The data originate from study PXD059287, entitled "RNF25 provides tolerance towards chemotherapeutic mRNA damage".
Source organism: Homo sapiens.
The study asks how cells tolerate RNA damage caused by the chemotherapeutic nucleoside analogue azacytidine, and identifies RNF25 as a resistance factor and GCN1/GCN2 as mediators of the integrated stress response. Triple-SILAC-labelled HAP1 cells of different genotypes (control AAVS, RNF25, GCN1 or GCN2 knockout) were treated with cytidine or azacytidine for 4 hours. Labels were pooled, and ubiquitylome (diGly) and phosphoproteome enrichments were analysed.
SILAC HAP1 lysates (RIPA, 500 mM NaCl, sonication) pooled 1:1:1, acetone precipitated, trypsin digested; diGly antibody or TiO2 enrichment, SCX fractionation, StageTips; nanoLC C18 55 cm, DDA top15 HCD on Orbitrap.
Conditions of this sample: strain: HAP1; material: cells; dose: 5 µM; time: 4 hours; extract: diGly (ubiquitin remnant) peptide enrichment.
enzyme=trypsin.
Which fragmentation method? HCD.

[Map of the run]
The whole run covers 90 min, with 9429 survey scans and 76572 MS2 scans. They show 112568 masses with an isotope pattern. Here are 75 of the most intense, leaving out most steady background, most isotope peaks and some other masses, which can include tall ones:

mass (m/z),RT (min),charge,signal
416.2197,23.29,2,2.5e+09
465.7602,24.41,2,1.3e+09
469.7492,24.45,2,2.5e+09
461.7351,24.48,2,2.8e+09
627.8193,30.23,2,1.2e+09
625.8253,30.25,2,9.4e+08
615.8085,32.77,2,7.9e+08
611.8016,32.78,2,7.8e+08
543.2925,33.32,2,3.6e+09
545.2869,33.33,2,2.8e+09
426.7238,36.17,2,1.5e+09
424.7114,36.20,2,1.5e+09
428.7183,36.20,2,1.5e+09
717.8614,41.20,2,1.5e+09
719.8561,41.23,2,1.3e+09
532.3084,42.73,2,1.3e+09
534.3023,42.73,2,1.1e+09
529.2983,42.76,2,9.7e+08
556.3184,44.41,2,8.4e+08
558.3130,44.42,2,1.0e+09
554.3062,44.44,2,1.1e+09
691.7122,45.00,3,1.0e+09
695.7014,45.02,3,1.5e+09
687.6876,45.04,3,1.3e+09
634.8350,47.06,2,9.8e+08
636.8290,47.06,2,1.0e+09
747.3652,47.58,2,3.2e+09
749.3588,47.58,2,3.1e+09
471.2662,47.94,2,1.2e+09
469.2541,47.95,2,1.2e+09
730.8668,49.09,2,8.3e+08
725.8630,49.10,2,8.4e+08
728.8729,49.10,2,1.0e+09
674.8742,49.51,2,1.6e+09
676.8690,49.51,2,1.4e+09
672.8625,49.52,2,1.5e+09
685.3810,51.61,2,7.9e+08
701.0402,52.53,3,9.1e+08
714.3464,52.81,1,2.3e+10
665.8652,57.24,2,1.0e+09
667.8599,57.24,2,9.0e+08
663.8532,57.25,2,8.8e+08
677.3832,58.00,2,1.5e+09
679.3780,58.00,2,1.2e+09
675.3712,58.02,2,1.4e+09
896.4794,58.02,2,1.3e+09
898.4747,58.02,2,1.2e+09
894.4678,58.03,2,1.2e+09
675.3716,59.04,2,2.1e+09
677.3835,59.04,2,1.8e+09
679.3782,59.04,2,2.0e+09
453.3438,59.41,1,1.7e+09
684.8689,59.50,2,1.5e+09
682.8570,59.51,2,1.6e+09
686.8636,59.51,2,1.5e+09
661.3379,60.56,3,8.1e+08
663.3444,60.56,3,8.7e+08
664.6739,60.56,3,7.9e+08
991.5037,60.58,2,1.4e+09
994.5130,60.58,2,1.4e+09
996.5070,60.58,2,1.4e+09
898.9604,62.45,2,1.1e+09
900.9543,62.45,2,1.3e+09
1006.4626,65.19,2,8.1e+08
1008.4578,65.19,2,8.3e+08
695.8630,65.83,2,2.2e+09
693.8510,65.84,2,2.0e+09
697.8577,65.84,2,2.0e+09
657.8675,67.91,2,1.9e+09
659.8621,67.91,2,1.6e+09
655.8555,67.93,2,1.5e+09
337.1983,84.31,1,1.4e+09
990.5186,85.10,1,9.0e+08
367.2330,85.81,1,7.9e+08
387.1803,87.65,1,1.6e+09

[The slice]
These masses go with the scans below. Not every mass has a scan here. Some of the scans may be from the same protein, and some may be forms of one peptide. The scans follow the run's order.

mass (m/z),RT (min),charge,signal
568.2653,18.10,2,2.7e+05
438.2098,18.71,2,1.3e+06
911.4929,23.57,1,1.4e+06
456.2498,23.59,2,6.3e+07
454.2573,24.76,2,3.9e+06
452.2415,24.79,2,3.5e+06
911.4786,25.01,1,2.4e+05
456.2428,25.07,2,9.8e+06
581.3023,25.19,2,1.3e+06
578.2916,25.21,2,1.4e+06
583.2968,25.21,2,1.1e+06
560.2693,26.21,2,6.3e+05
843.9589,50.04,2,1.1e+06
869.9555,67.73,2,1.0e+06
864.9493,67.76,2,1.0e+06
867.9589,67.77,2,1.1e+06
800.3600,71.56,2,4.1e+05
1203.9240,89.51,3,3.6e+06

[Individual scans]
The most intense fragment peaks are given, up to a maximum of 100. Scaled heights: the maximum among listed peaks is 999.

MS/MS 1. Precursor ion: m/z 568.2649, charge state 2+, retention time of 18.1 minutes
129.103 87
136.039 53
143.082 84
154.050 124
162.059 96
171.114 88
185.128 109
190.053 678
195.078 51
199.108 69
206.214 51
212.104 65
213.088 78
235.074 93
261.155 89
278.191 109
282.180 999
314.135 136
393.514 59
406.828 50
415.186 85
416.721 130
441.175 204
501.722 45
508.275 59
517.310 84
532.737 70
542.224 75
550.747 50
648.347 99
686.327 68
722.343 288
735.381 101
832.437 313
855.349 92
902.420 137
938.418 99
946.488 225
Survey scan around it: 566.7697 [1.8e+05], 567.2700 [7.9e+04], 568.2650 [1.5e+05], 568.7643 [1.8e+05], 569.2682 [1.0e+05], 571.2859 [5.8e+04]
Interpretation: (+42.01)-M(+15.99)NPSMKQK(+114.04) (prob. 60%); or (+42.01)-M(+15.99)NPSMK(+114.04)QK (prob. 40%)
Localization is not certain.
Matched peaks (top candidate):
m/z 162.059: a1
m/z 190.053: b1
m/z 261.155: y1
m/z 416.721: y6²⁺
m/z 517.310: y3
m/z 648.347: y4
m/z 735.381: y5
m/z 832.437: y6
m/z 946.488: y7

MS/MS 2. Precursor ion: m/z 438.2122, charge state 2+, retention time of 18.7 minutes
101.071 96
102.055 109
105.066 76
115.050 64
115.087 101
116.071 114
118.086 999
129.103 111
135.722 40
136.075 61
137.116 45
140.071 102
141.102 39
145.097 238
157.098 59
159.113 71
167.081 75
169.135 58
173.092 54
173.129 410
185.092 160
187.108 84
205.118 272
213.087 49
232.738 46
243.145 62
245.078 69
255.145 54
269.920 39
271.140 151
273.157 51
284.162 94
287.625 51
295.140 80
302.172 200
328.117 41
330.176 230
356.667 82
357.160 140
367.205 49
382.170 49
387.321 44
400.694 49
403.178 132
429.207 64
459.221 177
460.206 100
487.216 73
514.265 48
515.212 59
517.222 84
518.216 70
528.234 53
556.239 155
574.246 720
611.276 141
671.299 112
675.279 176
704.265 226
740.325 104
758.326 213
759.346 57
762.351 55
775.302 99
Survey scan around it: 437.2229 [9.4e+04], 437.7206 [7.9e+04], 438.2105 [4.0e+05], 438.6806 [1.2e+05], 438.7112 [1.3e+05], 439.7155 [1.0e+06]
Interpretation: SK(+114.04)EDPSV (prob. 95%)
Matched peaks:
m/z 102.055: immonium E
m/z 118.086: y1
m/z 157.098: PS-CO internal
m/z 167.081: PS-H2O internal
m/z 185.092: PS internal
m/z 187.108: y2-H2O
m/z 205.118: y2
m/z 213.087: DP internal
m/z 245.078: ED internal
m/z 284.162: y3-H2O
m/z 287.625: b4²⁺
m/z 302.172: y3
m/z 330.176: b2
m/z 429.207: parent-H2O²⁺
m/z 459.221: b3
m/z 487.216: K(+114.04)ED internal
m/z 528.234: y5-H2O
m/z 556.239: b4-H2O
m/z 574.246: b4
m/z 671.299: b5
m/z 740.325: b6-H2O
m/z 758.326: b6

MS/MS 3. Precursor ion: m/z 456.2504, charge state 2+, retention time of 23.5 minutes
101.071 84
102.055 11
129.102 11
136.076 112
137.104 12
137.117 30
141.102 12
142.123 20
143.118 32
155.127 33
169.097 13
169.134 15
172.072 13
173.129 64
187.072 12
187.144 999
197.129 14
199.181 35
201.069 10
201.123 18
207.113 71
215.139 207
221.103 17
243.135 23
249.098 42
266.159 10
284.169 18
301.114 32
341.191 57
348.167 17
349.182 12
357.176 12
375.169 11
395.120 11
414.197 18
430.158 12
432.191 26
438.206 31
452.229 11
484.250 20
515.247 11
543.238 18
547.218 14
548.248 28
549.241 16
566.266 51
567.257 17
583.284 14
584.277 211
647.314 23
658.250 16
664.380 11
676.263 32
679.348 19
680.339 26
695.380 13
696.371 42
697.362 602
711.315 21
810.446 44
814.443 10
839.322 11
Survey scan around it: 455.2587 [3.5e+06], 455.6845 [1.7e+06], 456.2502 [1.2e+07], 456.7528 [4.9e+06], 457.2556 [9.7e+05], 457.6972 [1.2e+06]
Interpretation: TIIGGEGEK(+8.01) (prob. 99%)
Matched peaks:
m/z 102.055: immonium E
m/z 137.117: y1-H2O
m/z 155.127: y1
m/z 187.072: GE internal
m/z 187.144: a2
m/z 197.129: b2-H2O
m/z 215.139: b2
m/z 266.159: y2-H2O
m/z 284.169: y2
m/z 301.114: GGEG internal
m/z 341.191: y3
m/z 349.182: y7²⁺
m/z 357.176: IGGE internal
m/z 566.266: y6-H2O
m/z 567.257: y6-NH3
m/z 584.277: y6
m/z 679.348: y7-H2O
m/z 680.339: y7-NH3
m/z 697.362: y7
m/z 810.446: y8

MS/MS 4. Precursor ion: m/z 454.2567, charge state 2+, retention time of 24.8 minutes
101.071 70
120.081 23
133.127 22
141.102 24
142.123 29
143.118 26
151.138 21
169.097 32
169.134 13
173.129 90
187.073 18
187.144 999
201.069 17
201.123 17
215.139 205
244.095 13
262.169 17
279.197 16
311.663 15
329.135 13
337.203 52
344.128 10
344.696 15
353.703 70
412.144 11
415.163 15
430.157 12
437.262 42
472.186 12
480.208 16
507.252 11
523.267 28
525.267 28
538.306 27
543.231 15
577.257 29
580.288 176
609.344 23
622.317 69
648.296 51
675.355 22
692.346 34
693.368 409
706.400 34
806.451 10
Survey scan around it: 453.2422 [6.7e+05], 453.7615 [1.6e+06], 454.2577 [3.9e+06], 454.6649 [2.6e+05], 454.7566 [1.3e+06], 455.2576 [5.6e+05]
Relative to scan 3, this peptide measures about 3.99 Da lighter. Recurring here: that scan's b2. Shifted by that mass: scan 3's y1 to 151.138, y3 to 337.203, y6 to 580.288, y7 to 693.368, y8 to 806.451.
Interpretation: TIIGGEGEK(+4.03) (prob. 99%)
Matched peaks:
m/z 133.127: y1-H2O
m/z 151.138: y1
m/z 187.073: GE internal
m/z 187.144: a2
m/z 215.139: b2
m/z 244.095: GGE internal
m/z 262.169: y2-H2O
m/z 337.203: y3
m/z 523.267: y5
m/z 580.288: y6
m/z 675.355: y7-H2O
m/z 693.368: y7
m/z 806.451: y8

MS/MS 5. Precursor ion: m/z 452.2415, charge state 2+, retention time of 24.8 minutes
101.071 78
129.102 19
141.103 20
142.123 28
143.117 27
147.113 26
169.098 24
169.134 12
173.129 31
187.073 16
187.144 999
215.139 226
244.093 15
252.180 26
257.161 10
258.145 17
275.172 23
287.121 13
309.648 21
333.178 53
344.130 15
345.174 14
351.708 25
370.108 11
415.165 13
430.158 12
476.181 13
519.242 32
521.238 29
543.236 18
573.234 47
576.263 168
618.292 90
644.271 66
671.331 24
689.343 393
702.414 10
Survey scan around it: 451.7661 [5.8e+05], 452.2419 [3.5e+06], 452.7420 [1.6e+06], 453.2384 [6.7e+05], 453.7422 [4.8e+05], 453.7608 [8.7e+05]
Compared with scan 4, the neutral mass is about 4.03 Da lighter. Shared peaks include scan 4's b2. Shifted by that mass: scan 4's y1 to 147.113, y3 to 333.178, y5 to 519.242, y6 to 576.263, y7 to 689.343.
Interpretation: TIIGGEGEK (prob. 98%)
Matched peaks:
m/z 129.102: y1-H2O
m/z 147.113: y1
m/z 187.073: GE internal
m/z 187.144: a2
m/z 215.139: b2
m/z 244.093: GGE internal
m/z 258.145: y2-H2O
m/z 333.178: y3
m/z 345.174: y7²⁺
m/z 519.242: y5
m/z 576.263: y6
m/z 671.331: y7-H2O
m/z 689.343: y7

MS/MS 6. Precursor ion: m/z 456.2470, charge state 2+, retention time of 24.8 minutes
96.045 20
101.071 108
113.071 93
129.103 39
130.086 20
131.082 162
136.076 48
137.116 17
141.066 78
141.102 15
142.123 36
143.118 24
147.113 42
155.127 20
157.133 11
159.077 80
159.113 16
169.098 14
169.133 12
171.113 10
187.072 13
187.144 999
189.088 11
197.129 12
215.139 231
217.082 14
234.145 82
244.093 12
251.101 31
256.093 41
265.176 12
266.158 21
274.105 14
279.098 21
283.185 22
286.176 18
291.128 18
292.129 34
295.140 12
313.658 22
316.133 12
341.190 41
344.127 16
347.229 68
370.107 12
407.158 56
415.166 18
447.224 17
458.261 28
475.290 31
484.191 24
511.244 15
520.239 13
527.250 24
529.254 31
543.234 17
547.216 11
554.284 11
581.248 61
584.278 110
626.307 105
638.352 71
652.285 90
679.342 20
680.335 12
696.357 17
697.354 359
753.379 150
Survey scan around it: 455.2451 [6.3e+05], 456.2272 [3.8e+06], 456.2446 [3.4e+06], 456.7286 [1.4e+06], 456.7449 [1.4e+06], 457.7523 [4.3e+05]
The same precursor as scan 3. Shared peaks include that scan's b2, y1, y3, y6 and y7.
Interpretation: TIIGGEGEK(+8.01) (prob. 90%)
Matched peaks:
m/z 137.116: y1-H2O
m/z 143.118: IG-CO internal
m/z 155.127: y1
m/z 159.077: GE-CO internal
m/z 171.113: IG internal
m/z 187.072: GE internal
m/z 187.144: a2
m/z 197.129: b2-H2O
m/z 215.139: b2
m/z 244.093: GGE internal
m/z 266.158: y2-H2O
m/z 341.190: y3
m/z 527.250: y5
m/z 584.278: y6
m/z 679.342: y7-H2O
m/z 680.335: y7-NH3
m/z 697.354: y7

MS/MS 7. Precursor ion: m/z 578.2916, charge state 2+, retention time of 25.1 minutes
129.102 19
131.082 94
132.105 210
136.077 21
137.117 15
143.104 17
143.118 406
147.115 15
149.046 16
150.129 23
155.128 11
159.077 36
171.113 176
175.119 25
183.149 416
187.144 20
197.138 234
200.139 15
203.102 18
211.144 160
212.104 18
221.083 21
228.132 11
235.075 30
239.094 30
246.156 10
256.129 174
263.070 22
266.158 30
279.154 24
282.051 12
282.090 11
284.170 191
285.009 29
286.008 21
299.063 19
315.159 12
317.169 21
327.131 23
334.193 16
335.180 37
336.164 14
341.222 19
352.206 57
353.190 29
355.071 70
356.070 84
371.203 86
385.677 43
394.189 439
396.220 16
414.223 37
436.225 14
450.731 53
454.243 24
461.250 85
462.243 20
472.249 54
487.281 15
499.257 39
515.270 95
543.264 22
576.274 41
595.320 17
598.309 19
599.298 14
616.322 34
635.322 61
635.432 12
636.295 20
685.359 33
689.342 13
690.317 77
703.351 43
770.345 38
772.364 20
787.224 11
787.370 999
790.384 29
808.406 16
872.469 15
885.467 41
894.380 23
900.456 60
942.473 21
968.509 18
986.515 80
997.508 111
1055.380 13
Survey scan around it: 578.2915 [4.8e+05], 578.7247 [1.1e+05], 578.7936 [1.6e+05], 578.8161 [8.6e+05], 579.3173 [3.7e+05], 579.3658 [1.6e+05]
Interpretation: SAPLPNDSQAR (prob. 99%)
Matched peaks:
m/z 131.082: a2
m/z 159.077: b2
m/z 175.119: y1
m/z 228.132: a3
m/z 246.156: y2
m/z 256.129: b3
m/z 327.131: PND internal
m/z 385.677: y7-NH3²⁺
m/z 394.189: y7²⁺
m/z 450.731: y8²⁺
m/z 461.250: y4
m/z 499.257: y9²⁺
m/z 576.274: y5
m/z 690.317: y6
m/z 770.345: y7-NH3
m/z 787.370: y7
m/z 900.456: y8
m/z 997.508: y9

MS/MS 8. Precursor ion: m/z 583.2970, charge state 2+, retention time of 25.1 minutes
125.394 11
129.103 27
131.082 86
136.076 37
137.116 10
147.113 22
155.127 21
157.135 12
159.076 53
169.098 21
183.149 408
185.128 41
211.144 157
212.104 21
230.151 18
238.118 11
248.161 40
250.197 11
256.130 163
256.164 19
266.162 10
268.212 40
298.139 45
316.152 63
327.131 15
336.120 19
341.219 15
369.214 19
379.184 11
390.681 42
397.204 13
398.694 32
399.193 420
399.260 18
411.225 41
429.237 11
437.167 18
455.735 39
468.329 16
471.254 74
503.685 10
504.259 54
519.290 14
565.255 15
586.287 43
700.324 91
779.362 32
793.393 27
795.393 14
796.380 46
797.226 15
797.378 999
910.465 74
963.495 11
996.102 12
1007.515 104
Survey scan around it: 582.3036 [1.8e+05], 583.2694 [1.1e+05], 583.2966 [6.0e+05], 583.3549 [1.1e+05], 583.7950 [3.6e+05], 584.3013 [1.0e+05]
Relative to scan 7, the neutral mass is about 10.01 Da heavier. Recurring here: scan 7's b2 and b3. Shifted by that mass: that scan's y1 to 185.128, y2 to 256.164, y4 to 471.254, y5 to 586.287, y6 to 700.324.
Interpretation: SAPLPNDSQAR(+10.01) (prob. 99%)
Matched peaks:
m/z 131.082: a2
m/z 159.076: b2
m/z 169.098: AP internal
m/z 183.149: PL-CO internal
m/z 185.128: y1
m/z 211.144: PL internal
m/z 212.104: PN internal
m/z 238.118: b3-H2O
m/z 256.130: b3
m/z 256.164: y2
m/z 327.131: PND internal
m/z 341.219: a4
m/z 369.214: b4
m/z 390.681: y7-NH3²⁺
m/z 399.193: y7²⁺
m/z 455.735: y8²⁺
m/z 471.254: y4
m/z 504.259: y9²⁺
m/z 586.287: y5
m/z 700.324: y6
m/z 779.362: y7-H2O
m/z 797.378: y7
m/z 910.465: y8
m/z 1007.515: y9

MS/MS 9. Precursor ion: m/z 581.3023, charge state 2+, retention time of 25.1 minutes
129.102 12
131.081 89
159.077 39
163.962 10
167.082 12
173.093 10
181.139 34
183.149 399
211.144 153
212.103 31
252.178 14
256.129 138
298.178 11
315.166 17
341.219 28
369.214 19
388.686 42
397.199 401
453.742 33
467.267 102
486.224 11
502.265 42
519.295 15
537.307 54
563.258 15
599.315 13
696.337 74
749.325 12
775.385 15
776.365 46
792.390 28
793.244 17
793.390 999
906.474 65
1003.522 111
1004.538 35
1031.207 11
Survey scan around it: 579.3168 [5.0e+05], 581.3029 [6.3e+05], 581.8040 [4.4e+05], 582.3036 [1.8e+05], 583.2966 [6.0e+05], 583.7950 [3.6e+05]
Against scan 7, the neutral mass is about 6.02 Da heavier. The peaks in common include scan 7's b2 and b3. Moved by the same mass: that scan's y1 to 181.139, y2 to 252.178, y4 to 467.267, y6 to 696.337, y7 to 793.390.
Interpretation: SAPLPNDSQAR(+6.02) (prob. 99%)
Matched peaks:
m/z 131.081: a2
m/z 159.077: b2
m/z 181.139: y1
m/z 183.149: PL-CO internal
m/z 211.144: PL internal
m/z 212.103: PN internal
m/z 252.178: y2
m/z 256.129: b3
m/z 341.219: a4
m/z 369.214: b4
m/z 388.686: y7-NH3²⁺
m/z 397.199: y7²⁺
m/z 453.742: y8²⁺
m/z 467.267: y4
m/z 502.265: y9²⁺
m/z 696.337: y6
m/z 775.385: y7-H2O
m/z 776.365: y7-NH3
m/z 793.390: y7
m/z 906.474: y8
m/z 1003.522: y9

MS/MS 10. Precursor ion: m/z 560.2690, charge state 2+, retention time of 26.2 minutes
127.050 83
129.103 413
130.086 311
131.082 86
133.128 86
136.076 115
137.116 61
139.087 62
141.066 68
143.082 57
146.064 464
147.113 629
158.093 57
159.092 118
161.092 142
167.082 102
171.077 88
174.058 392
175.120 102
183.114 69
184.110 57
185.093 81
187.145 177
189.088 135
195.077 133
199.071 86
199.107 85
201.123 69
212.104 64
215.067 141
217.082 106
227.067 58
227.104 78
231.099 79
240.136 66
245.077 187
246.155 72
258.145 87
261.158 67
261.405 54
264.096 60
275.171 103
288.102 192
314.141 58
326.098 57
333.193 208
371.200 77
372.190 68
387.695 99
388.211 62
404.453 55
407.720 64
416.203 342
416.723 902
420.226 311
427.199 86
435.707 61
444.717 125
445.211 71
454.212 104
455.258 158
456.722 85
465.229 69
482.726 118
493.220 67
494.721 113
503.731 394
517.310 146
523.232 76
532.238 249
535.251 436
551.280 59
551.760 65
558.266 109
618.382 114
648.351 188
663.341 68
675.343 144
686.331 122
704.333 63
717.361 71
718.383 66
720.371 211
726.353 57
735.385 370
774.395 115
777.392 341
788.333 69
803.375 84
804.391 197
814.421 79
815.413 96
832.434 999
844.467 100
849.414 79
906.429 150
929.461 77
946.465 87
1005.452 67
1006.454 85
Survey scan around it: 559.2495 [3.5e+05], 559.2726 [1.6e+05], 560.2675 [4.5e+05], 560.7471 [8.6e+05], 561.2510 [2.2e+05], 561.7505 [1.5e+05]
Interpretation: (+42.01)-MNPSMK(+114.04)QK (prob. 99%)
Matched peaks:
m/z 129.103: y1-H2O
m/z 130.086: y1-NH3
m/z 146.064: a1
m/z 147.113: y1
m/z 174.058: b1
m/z 258.145: y2-NH3
m/z 275.171: y2
m/z 288.102: b2
m/z 407.720: y6-H2O²⁺
m/z 416.723: y6²⁺
m/z 465.229: y7-NH3²⁺
m/z 517.310: y3
m/z 551.760: parent-NH3²⁺
m/z 648.351: y4
m/z 686.331: PSMK(+114.04)Q internal
m/z 735.385: y5
m/z 814.421: y6-H2O
m/z 815.413: y6-NH3
m/z 832.434: y6
m/z 929.461: y7-NH3

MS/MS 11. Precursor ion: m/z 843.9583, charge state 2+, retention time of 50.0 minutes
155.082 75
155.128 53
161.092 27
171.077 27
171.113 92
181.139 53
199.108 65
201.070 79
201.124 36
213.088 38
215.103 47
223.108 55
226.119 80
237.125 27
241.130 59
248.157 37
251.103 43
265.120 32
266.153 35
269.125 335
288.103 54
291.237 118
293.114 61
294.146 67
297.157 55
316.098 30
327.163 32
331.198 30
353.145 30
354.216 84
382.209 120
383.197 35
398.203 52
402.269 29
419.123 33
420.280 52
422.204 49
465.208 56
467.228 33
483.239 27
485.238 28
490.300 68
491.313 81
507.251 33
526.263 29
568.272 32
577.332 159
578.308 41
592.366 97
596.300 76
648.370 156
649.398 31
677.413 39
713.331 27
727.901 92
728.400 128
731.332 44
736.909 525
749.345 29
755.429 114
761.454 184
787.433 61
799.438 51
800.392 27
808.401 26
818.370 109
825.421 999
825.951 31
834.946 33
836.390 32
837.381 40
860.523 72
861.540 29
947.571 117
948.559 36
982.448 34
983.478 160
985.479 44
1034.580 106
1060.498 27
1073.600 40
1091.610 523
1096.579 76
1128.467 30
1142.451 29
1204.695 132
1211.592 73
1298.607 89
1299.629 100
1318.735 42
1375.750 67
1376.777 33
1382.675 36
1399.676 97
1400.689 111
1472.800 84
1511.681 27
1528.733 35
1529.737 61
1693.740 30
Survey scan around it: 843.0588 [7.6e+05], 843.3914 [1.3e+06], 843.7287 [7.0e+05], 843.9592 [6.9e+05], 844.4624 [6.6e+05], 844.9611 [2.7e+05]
Interpretation: (+42.01)-ATPGNLGSSVLASK(+114.04)TK (prob. 90%); or (+42.01)-ATPGNLGSSVLASKTK(+114.04) (prob. 10%)
Localization is not certain.
Matched peaks (top candidate):
m/z 215.103: b2
m/z 269.125: PGN internal
m/z 294.146: b3-H2O
m/z 382.209: PGNL internal
m/z 465.208: b5-H2O
m/z 490.300: y3
m/z 526.263: PGNLGS internal
m/z 577.332: y4
m/z 596.300: b6
m/z 648.370: y5
m/z 727.901: y14-H2O²⁺
m/z 728.400: y14-NH3²⁺
m/z 736.909: y14²⁺
m/z 761.454: y6
m/z 787.433: y15²⁺
m/z 834.946: parent-H2O²⁺
m/z 860.523: y7
m/z 1034.580: y9
m/z 1073.600: y10-H2O
m/z 1091.610: y10
m/z 1204.695: y11
m/z 1318.735: y12
m/z 1375.750: y13
m/z 1472.800: y14

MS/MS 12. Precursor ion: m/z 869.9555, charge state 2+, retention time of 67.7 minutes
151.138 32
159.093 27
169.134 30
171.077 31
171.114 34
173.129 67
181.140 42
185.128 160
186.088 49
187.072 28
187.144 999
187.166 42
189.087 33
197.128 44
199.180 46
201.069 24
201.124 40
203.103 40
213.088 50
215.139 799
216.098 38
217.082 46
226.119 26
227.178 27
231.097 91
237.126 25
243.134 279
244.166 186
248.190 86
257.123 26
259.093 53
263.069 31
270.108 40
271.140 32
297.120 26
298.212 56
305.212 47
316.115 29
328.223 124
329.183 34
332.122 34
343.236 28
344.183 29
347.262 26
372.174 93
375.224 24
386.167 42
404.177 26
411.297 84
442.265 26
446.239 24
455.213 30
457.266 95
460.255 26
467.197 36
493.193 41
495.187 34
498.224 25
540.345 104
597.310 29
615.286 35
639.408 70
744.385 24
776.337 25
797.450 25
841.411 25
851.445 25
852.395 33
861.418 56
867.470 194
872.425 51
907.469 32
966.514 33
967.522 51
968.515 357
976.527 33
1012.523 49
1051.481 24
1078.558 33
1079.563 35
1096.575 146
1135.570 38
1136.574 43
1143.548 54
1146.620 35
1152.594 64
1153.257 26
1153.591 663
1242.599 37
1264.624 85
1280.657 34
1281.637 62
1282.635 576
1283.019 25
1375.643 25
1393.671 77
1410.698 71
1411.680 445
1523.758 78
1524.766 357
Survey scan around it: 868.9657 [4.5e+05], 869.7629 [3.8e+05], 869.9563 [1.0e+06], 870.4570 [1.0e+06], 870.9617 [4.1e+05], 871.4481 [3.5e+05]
Interpretation: TILEEGQTC[+125.0477]VELIR[+10.0083] (prob. 90%)
Matched peaks:
m/z 185.128: y1
m/z 186.088: GQ internal
m/z 187.072: EG internal
m/z 187.144: a2
m/z 197.128: b2-H2O
m/z 199.180: IL-CO internal
m/z 215.139: b2
m/z 227.178: IL internal
m/z 231.097: EE-CO internal
m/z 243.134: LE internal
m/z 259.093: EE internal
m/z 298.212: y2
m/z 316.115: EEG internal
m/z 328.223: b3
m/z 411.297: y3
m/z 457.266: b4
m/z 540.345: y4
m/z 639.408: y5
m/z 867.470: y6
m/z 968.515: y7
m/z 1078.558: y8-H2O
m/z 1079.563: y8-H2O M+1
m/z 1096.575: y8
m/z 1135.570: y9-H2O
m/z 1136.574: y9-NH3
m/z 1153.591: y9
m/z 1264.624: y10-H2O
m/z 1282.635: y10
m/z 1393.671: y11-H2O
m/z 1411.680: y11
m/z 1524.766: y12

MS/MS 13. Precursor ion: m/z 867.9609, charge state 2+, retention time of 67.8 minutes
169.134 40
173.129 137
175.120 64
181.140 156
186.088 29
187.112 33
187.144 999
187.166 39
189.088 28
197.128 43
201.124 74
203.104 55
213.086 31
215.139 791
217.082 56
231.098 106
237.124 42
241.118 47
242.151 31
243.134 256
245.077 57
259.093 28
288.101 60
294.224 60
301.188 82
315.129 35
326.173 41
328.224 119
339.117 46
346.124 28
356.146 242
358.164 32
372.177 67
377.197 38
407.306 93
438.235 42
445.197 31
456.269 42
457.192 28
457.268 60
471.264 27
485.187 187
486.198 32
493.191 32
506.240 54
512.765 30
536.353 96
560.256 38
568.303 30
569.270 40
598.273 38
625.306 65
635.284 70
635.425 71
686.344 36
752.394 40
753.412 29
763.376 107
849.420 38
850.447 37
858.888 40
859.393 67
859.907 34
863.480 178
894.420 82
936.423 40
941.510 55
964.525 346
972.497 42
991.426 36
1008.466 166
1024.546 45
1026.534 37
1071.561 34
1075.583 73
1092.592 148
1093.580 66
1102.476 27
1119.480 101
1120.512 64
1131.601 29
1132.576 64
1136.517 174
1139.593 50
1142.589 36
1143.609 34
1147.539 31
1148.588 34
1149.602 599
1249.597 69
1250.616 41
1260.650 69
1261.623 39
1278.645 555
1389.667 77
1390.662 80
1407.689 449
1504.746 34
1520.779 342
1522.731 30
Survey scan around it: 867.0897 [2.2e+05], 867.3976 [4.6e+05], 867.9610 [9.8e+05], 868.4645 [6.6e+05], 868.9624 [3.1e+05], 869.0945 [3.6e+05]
Relative to scan 12, the neutral mass is about 3.99 Da lighter. Shared peaks include scan 12's b2, b3 and b4. Shifted by that mass: scan 12's y1 to 181.140, y2 to 294.224, y3 to 407.306, y4 to 536.353, y5 to 635.425.
Interpretation: TILEEGQTC[+125.0477]VELIR[+6.0201] (prob. 90%)
Matched peaks:
m/z 181.140: y1
m/z 186.088: GQ internal
m/z 187.144: a2
m/z 197.128: b2-H2O
m/z 215.139: b2
m/z 231.098: EE-CO internal
m/z 243.134: LE internal
m/z 259.093: EE internal
m/z 294.224: y2
m/z 315.129: EGQ internal
m/z 328.224: b3
m/z 372.177: LEE internal
m/z 407.306: y3
m/z 457.268: b4
m/z 536.353: y4
m/z 568.303: b5-H2O
m/z 635.425: y5
m/z 863.480: y6
m/z 964.525: y7
m/z 1092.592: y8
m/z 1131.601: y9-H2O
m/z 1132.576: y9-NH3
m/z 1149.602: y9
m/z 1260.650: y10-H2O
m/z 1261.623: y10-NH3
m/z 1278.645: y10
m/z 1389.667: y11-H2O
m/z 1390.662: y11-NH3
m/z 1407.689: y11
m/z 1520.779: y12

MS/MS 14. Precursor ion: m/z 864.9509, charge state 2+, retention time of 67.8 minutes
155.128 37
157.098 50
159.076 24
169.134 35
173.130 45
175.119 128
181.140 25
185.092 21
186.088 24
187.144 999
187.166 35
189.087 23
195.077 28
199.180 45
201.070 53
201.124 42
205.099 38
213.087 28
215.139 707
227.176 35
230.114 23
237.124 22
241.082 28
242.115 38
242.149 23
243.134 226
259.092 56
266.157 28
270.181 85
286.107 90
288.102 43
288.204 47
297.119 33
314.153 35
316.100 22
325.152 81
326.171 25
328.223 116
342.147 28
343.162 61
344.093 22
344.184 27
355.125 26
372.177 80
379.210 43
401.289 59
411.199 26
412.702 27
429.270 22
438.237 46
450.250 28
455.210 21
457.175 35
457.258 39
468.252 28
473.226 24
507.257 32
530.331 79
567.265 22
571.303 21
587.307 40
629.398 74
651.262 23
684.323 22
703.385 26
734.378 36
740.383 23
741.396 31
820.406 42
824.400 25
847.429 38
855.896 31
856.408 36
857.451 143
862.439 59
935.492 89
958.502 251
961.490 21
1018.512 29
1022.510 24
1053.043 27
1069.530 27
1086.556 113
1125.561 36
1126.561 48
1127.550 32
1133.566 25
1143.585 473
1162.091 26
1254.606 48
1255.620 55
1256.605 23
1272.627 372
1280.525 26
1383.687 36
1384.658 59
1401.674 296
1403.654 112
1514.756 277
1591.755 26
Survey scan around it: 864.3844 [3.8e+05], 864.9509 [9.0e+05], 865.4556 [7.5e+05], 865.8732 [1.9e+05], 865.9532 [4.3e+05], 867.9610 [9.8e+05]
Relative to scan 13, this peptide measures about 6.02 Da lighter. The peaks in common include scan 13's b2 and b3. Moved by the same mass: that scan's y1 to 175.119, y2 to 288.204, y3 to 401.289, y4 to 530.331, y5 to 629.398.
Interpretation: TILEEGQTC[+125.0477]VELIR (prob. 90%)
Matched peaks:
m/z 175.119: y1
m/z 186.088: GQ internal
m/z 187.144: a2
m/z 199.180: IL-CO internal
m/z 215.139: b2
m/z 227.176: IL internal
m/z 230.114: QT internal
m/z 241.082: EE-H2O internal
m/z 243.134: LE internal
m/z 259.092: EE internal
m/z 288.204: y2
m/z 328.223: b3
m/z 372.177: LEE internal
m/z 401.289: y3
m/z 457.175: C[+125.0477]VE internal
m/z 530.331: y4
m/z 629.398: y5
m/z 857.451: y6
m/z 958.502: y7
m/z 1069.530: y8-NH3
m/z 1086.556: y8
m/z 1126.561: y9-NH3
m/z 1143.585: y9
m/z 1254.606: y10-H2O
m/z 1272.627: y10
m/z 1401.674: y11
m/z 1514.756: y12

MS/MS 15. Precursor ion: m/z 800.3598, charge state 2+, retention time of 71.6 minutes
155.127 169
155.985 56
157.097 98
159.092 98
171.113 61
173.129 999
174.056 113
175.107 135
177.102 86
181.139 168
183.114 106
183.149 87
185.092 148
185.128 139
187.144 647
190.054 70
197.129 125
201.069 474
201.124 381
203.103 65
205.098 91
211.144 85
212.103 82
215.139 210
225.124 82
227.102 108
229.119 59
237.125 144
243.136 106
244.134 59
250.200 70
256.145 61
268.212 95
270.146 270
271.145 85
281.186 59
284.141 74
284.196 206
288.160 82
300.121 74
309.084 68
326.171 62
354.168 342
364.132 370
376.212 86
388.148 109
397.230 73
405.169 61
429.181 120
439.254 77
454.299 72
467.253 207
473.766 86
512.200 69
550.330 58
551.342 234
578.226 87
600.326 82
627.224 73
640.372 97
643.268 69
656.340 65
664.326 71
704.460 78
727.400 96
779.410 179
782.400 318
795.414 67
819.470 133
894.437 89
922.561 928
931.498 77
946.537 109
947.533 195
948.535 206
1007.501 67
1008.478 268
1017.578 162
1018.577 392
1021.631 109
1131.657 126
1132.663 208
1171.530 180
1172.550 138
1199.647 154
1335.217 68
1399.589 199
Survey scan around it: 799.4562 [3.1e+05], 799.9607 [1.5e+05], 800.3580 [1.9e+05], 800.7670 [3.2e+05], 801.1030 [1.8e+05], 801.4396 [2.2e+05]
Interpretation: SLC[+125.0477]YNDC[+125.0477]PWIK[+8.0142] (prob. 90%)
Matched peaks:
m/z 155.127: y1
m/z 159.092: immonium W
m/z 173.129: a2
m/z 183.114: b2-H2O
m/z 201.124: b2
m/z 250.200: y2-H2O
m/z 268.212: y2
m/z 429.181: b3
m/z 454.299: y3
m/z 512.200: C[+125.0477]PW internal
m/z 551.342: y4
m/z 627.224: DC[+125.0477]PW internal
m/z 779.410: y5
m/z 894.437: y6
m/z 1008.478: y7
m/z 1171.530: y8
m/z 1399.589: y9

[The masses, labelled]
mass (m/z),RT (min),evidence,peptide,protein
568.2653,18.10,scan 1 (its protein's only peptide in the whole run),(+42.01)-M(+15.99)NPSMKQK(+114.04) (site uncertain),GMNN (rests on one peptide)
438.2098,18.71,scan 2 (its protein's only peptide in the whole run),SK(+114.04)EDPSV,KIAA2013 (rests on one peptide)
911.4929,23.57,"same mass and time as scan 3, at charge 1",TIIGGEGEK(+8.01),UTP25
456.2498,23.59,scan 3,TIIGGEGEK(+8.01),UTP25
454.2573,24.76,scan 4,TIIGGEGEK(+4.03),UTP25
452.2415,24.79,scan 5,TIIGGEGEK,UTP25
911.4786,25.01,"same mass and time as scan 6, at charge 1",TIIGGEGEK(+8.01),UTP25
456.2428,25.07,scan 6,TIIGGEGEK(+8.01),UTP25
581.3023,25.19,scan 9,SAPLPNDSQAR(+6.02),PIP4K2A
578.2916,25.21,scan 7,SAPLPNDSQAR,PIP4K2A
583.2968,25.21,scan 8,SAPLPNDSQAR(+10.01),PIP4K2A
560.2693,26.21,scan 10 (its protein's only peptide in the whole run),(+42.01)-MNPSMK(+114.04)QK,GMNN (rests on one peptide)
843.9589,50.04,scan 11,(+42.01)-ATPGNLGSSVLASK(+114.04)TK (site uncertain),PIP4K2A
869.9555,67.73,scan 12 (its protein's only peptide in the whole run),TILEEGQTC[+125.0477]VELIR[+10.0083],SACS (rests on one peptide)
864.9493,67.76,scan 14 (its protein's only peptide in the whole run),TILEEGQTC[+125.0477]VELIR,SACS (rests on one peptide)
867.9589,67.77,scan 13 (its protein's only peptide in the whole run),TILEEGQTC[+125.0477]VELIR[+6.0201],SACS (rests on one peptide)
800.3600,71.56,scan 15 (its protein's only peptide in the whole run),SLC[+125.0477]YNDC[+125.0477]PWIK[+8.0142],SACS (rests on one peptide)
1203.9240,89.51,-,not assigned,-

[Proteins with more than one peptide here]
- Scans 7, 8, 9 and 11: 2 peptides of Phosphatidylinositol 5-phosphate 4-kinase type-2 alpha (PIP4K2A, P48426). These scans cover residues 2-17 and 119-129 of its 406 residues.
- Scans 12, 13, 14 and 15: 2 peptides of Sacsin (SACS, Q9NZJ4). These scans cover residues 806-819 and 2465-2475 of its 4579 residues.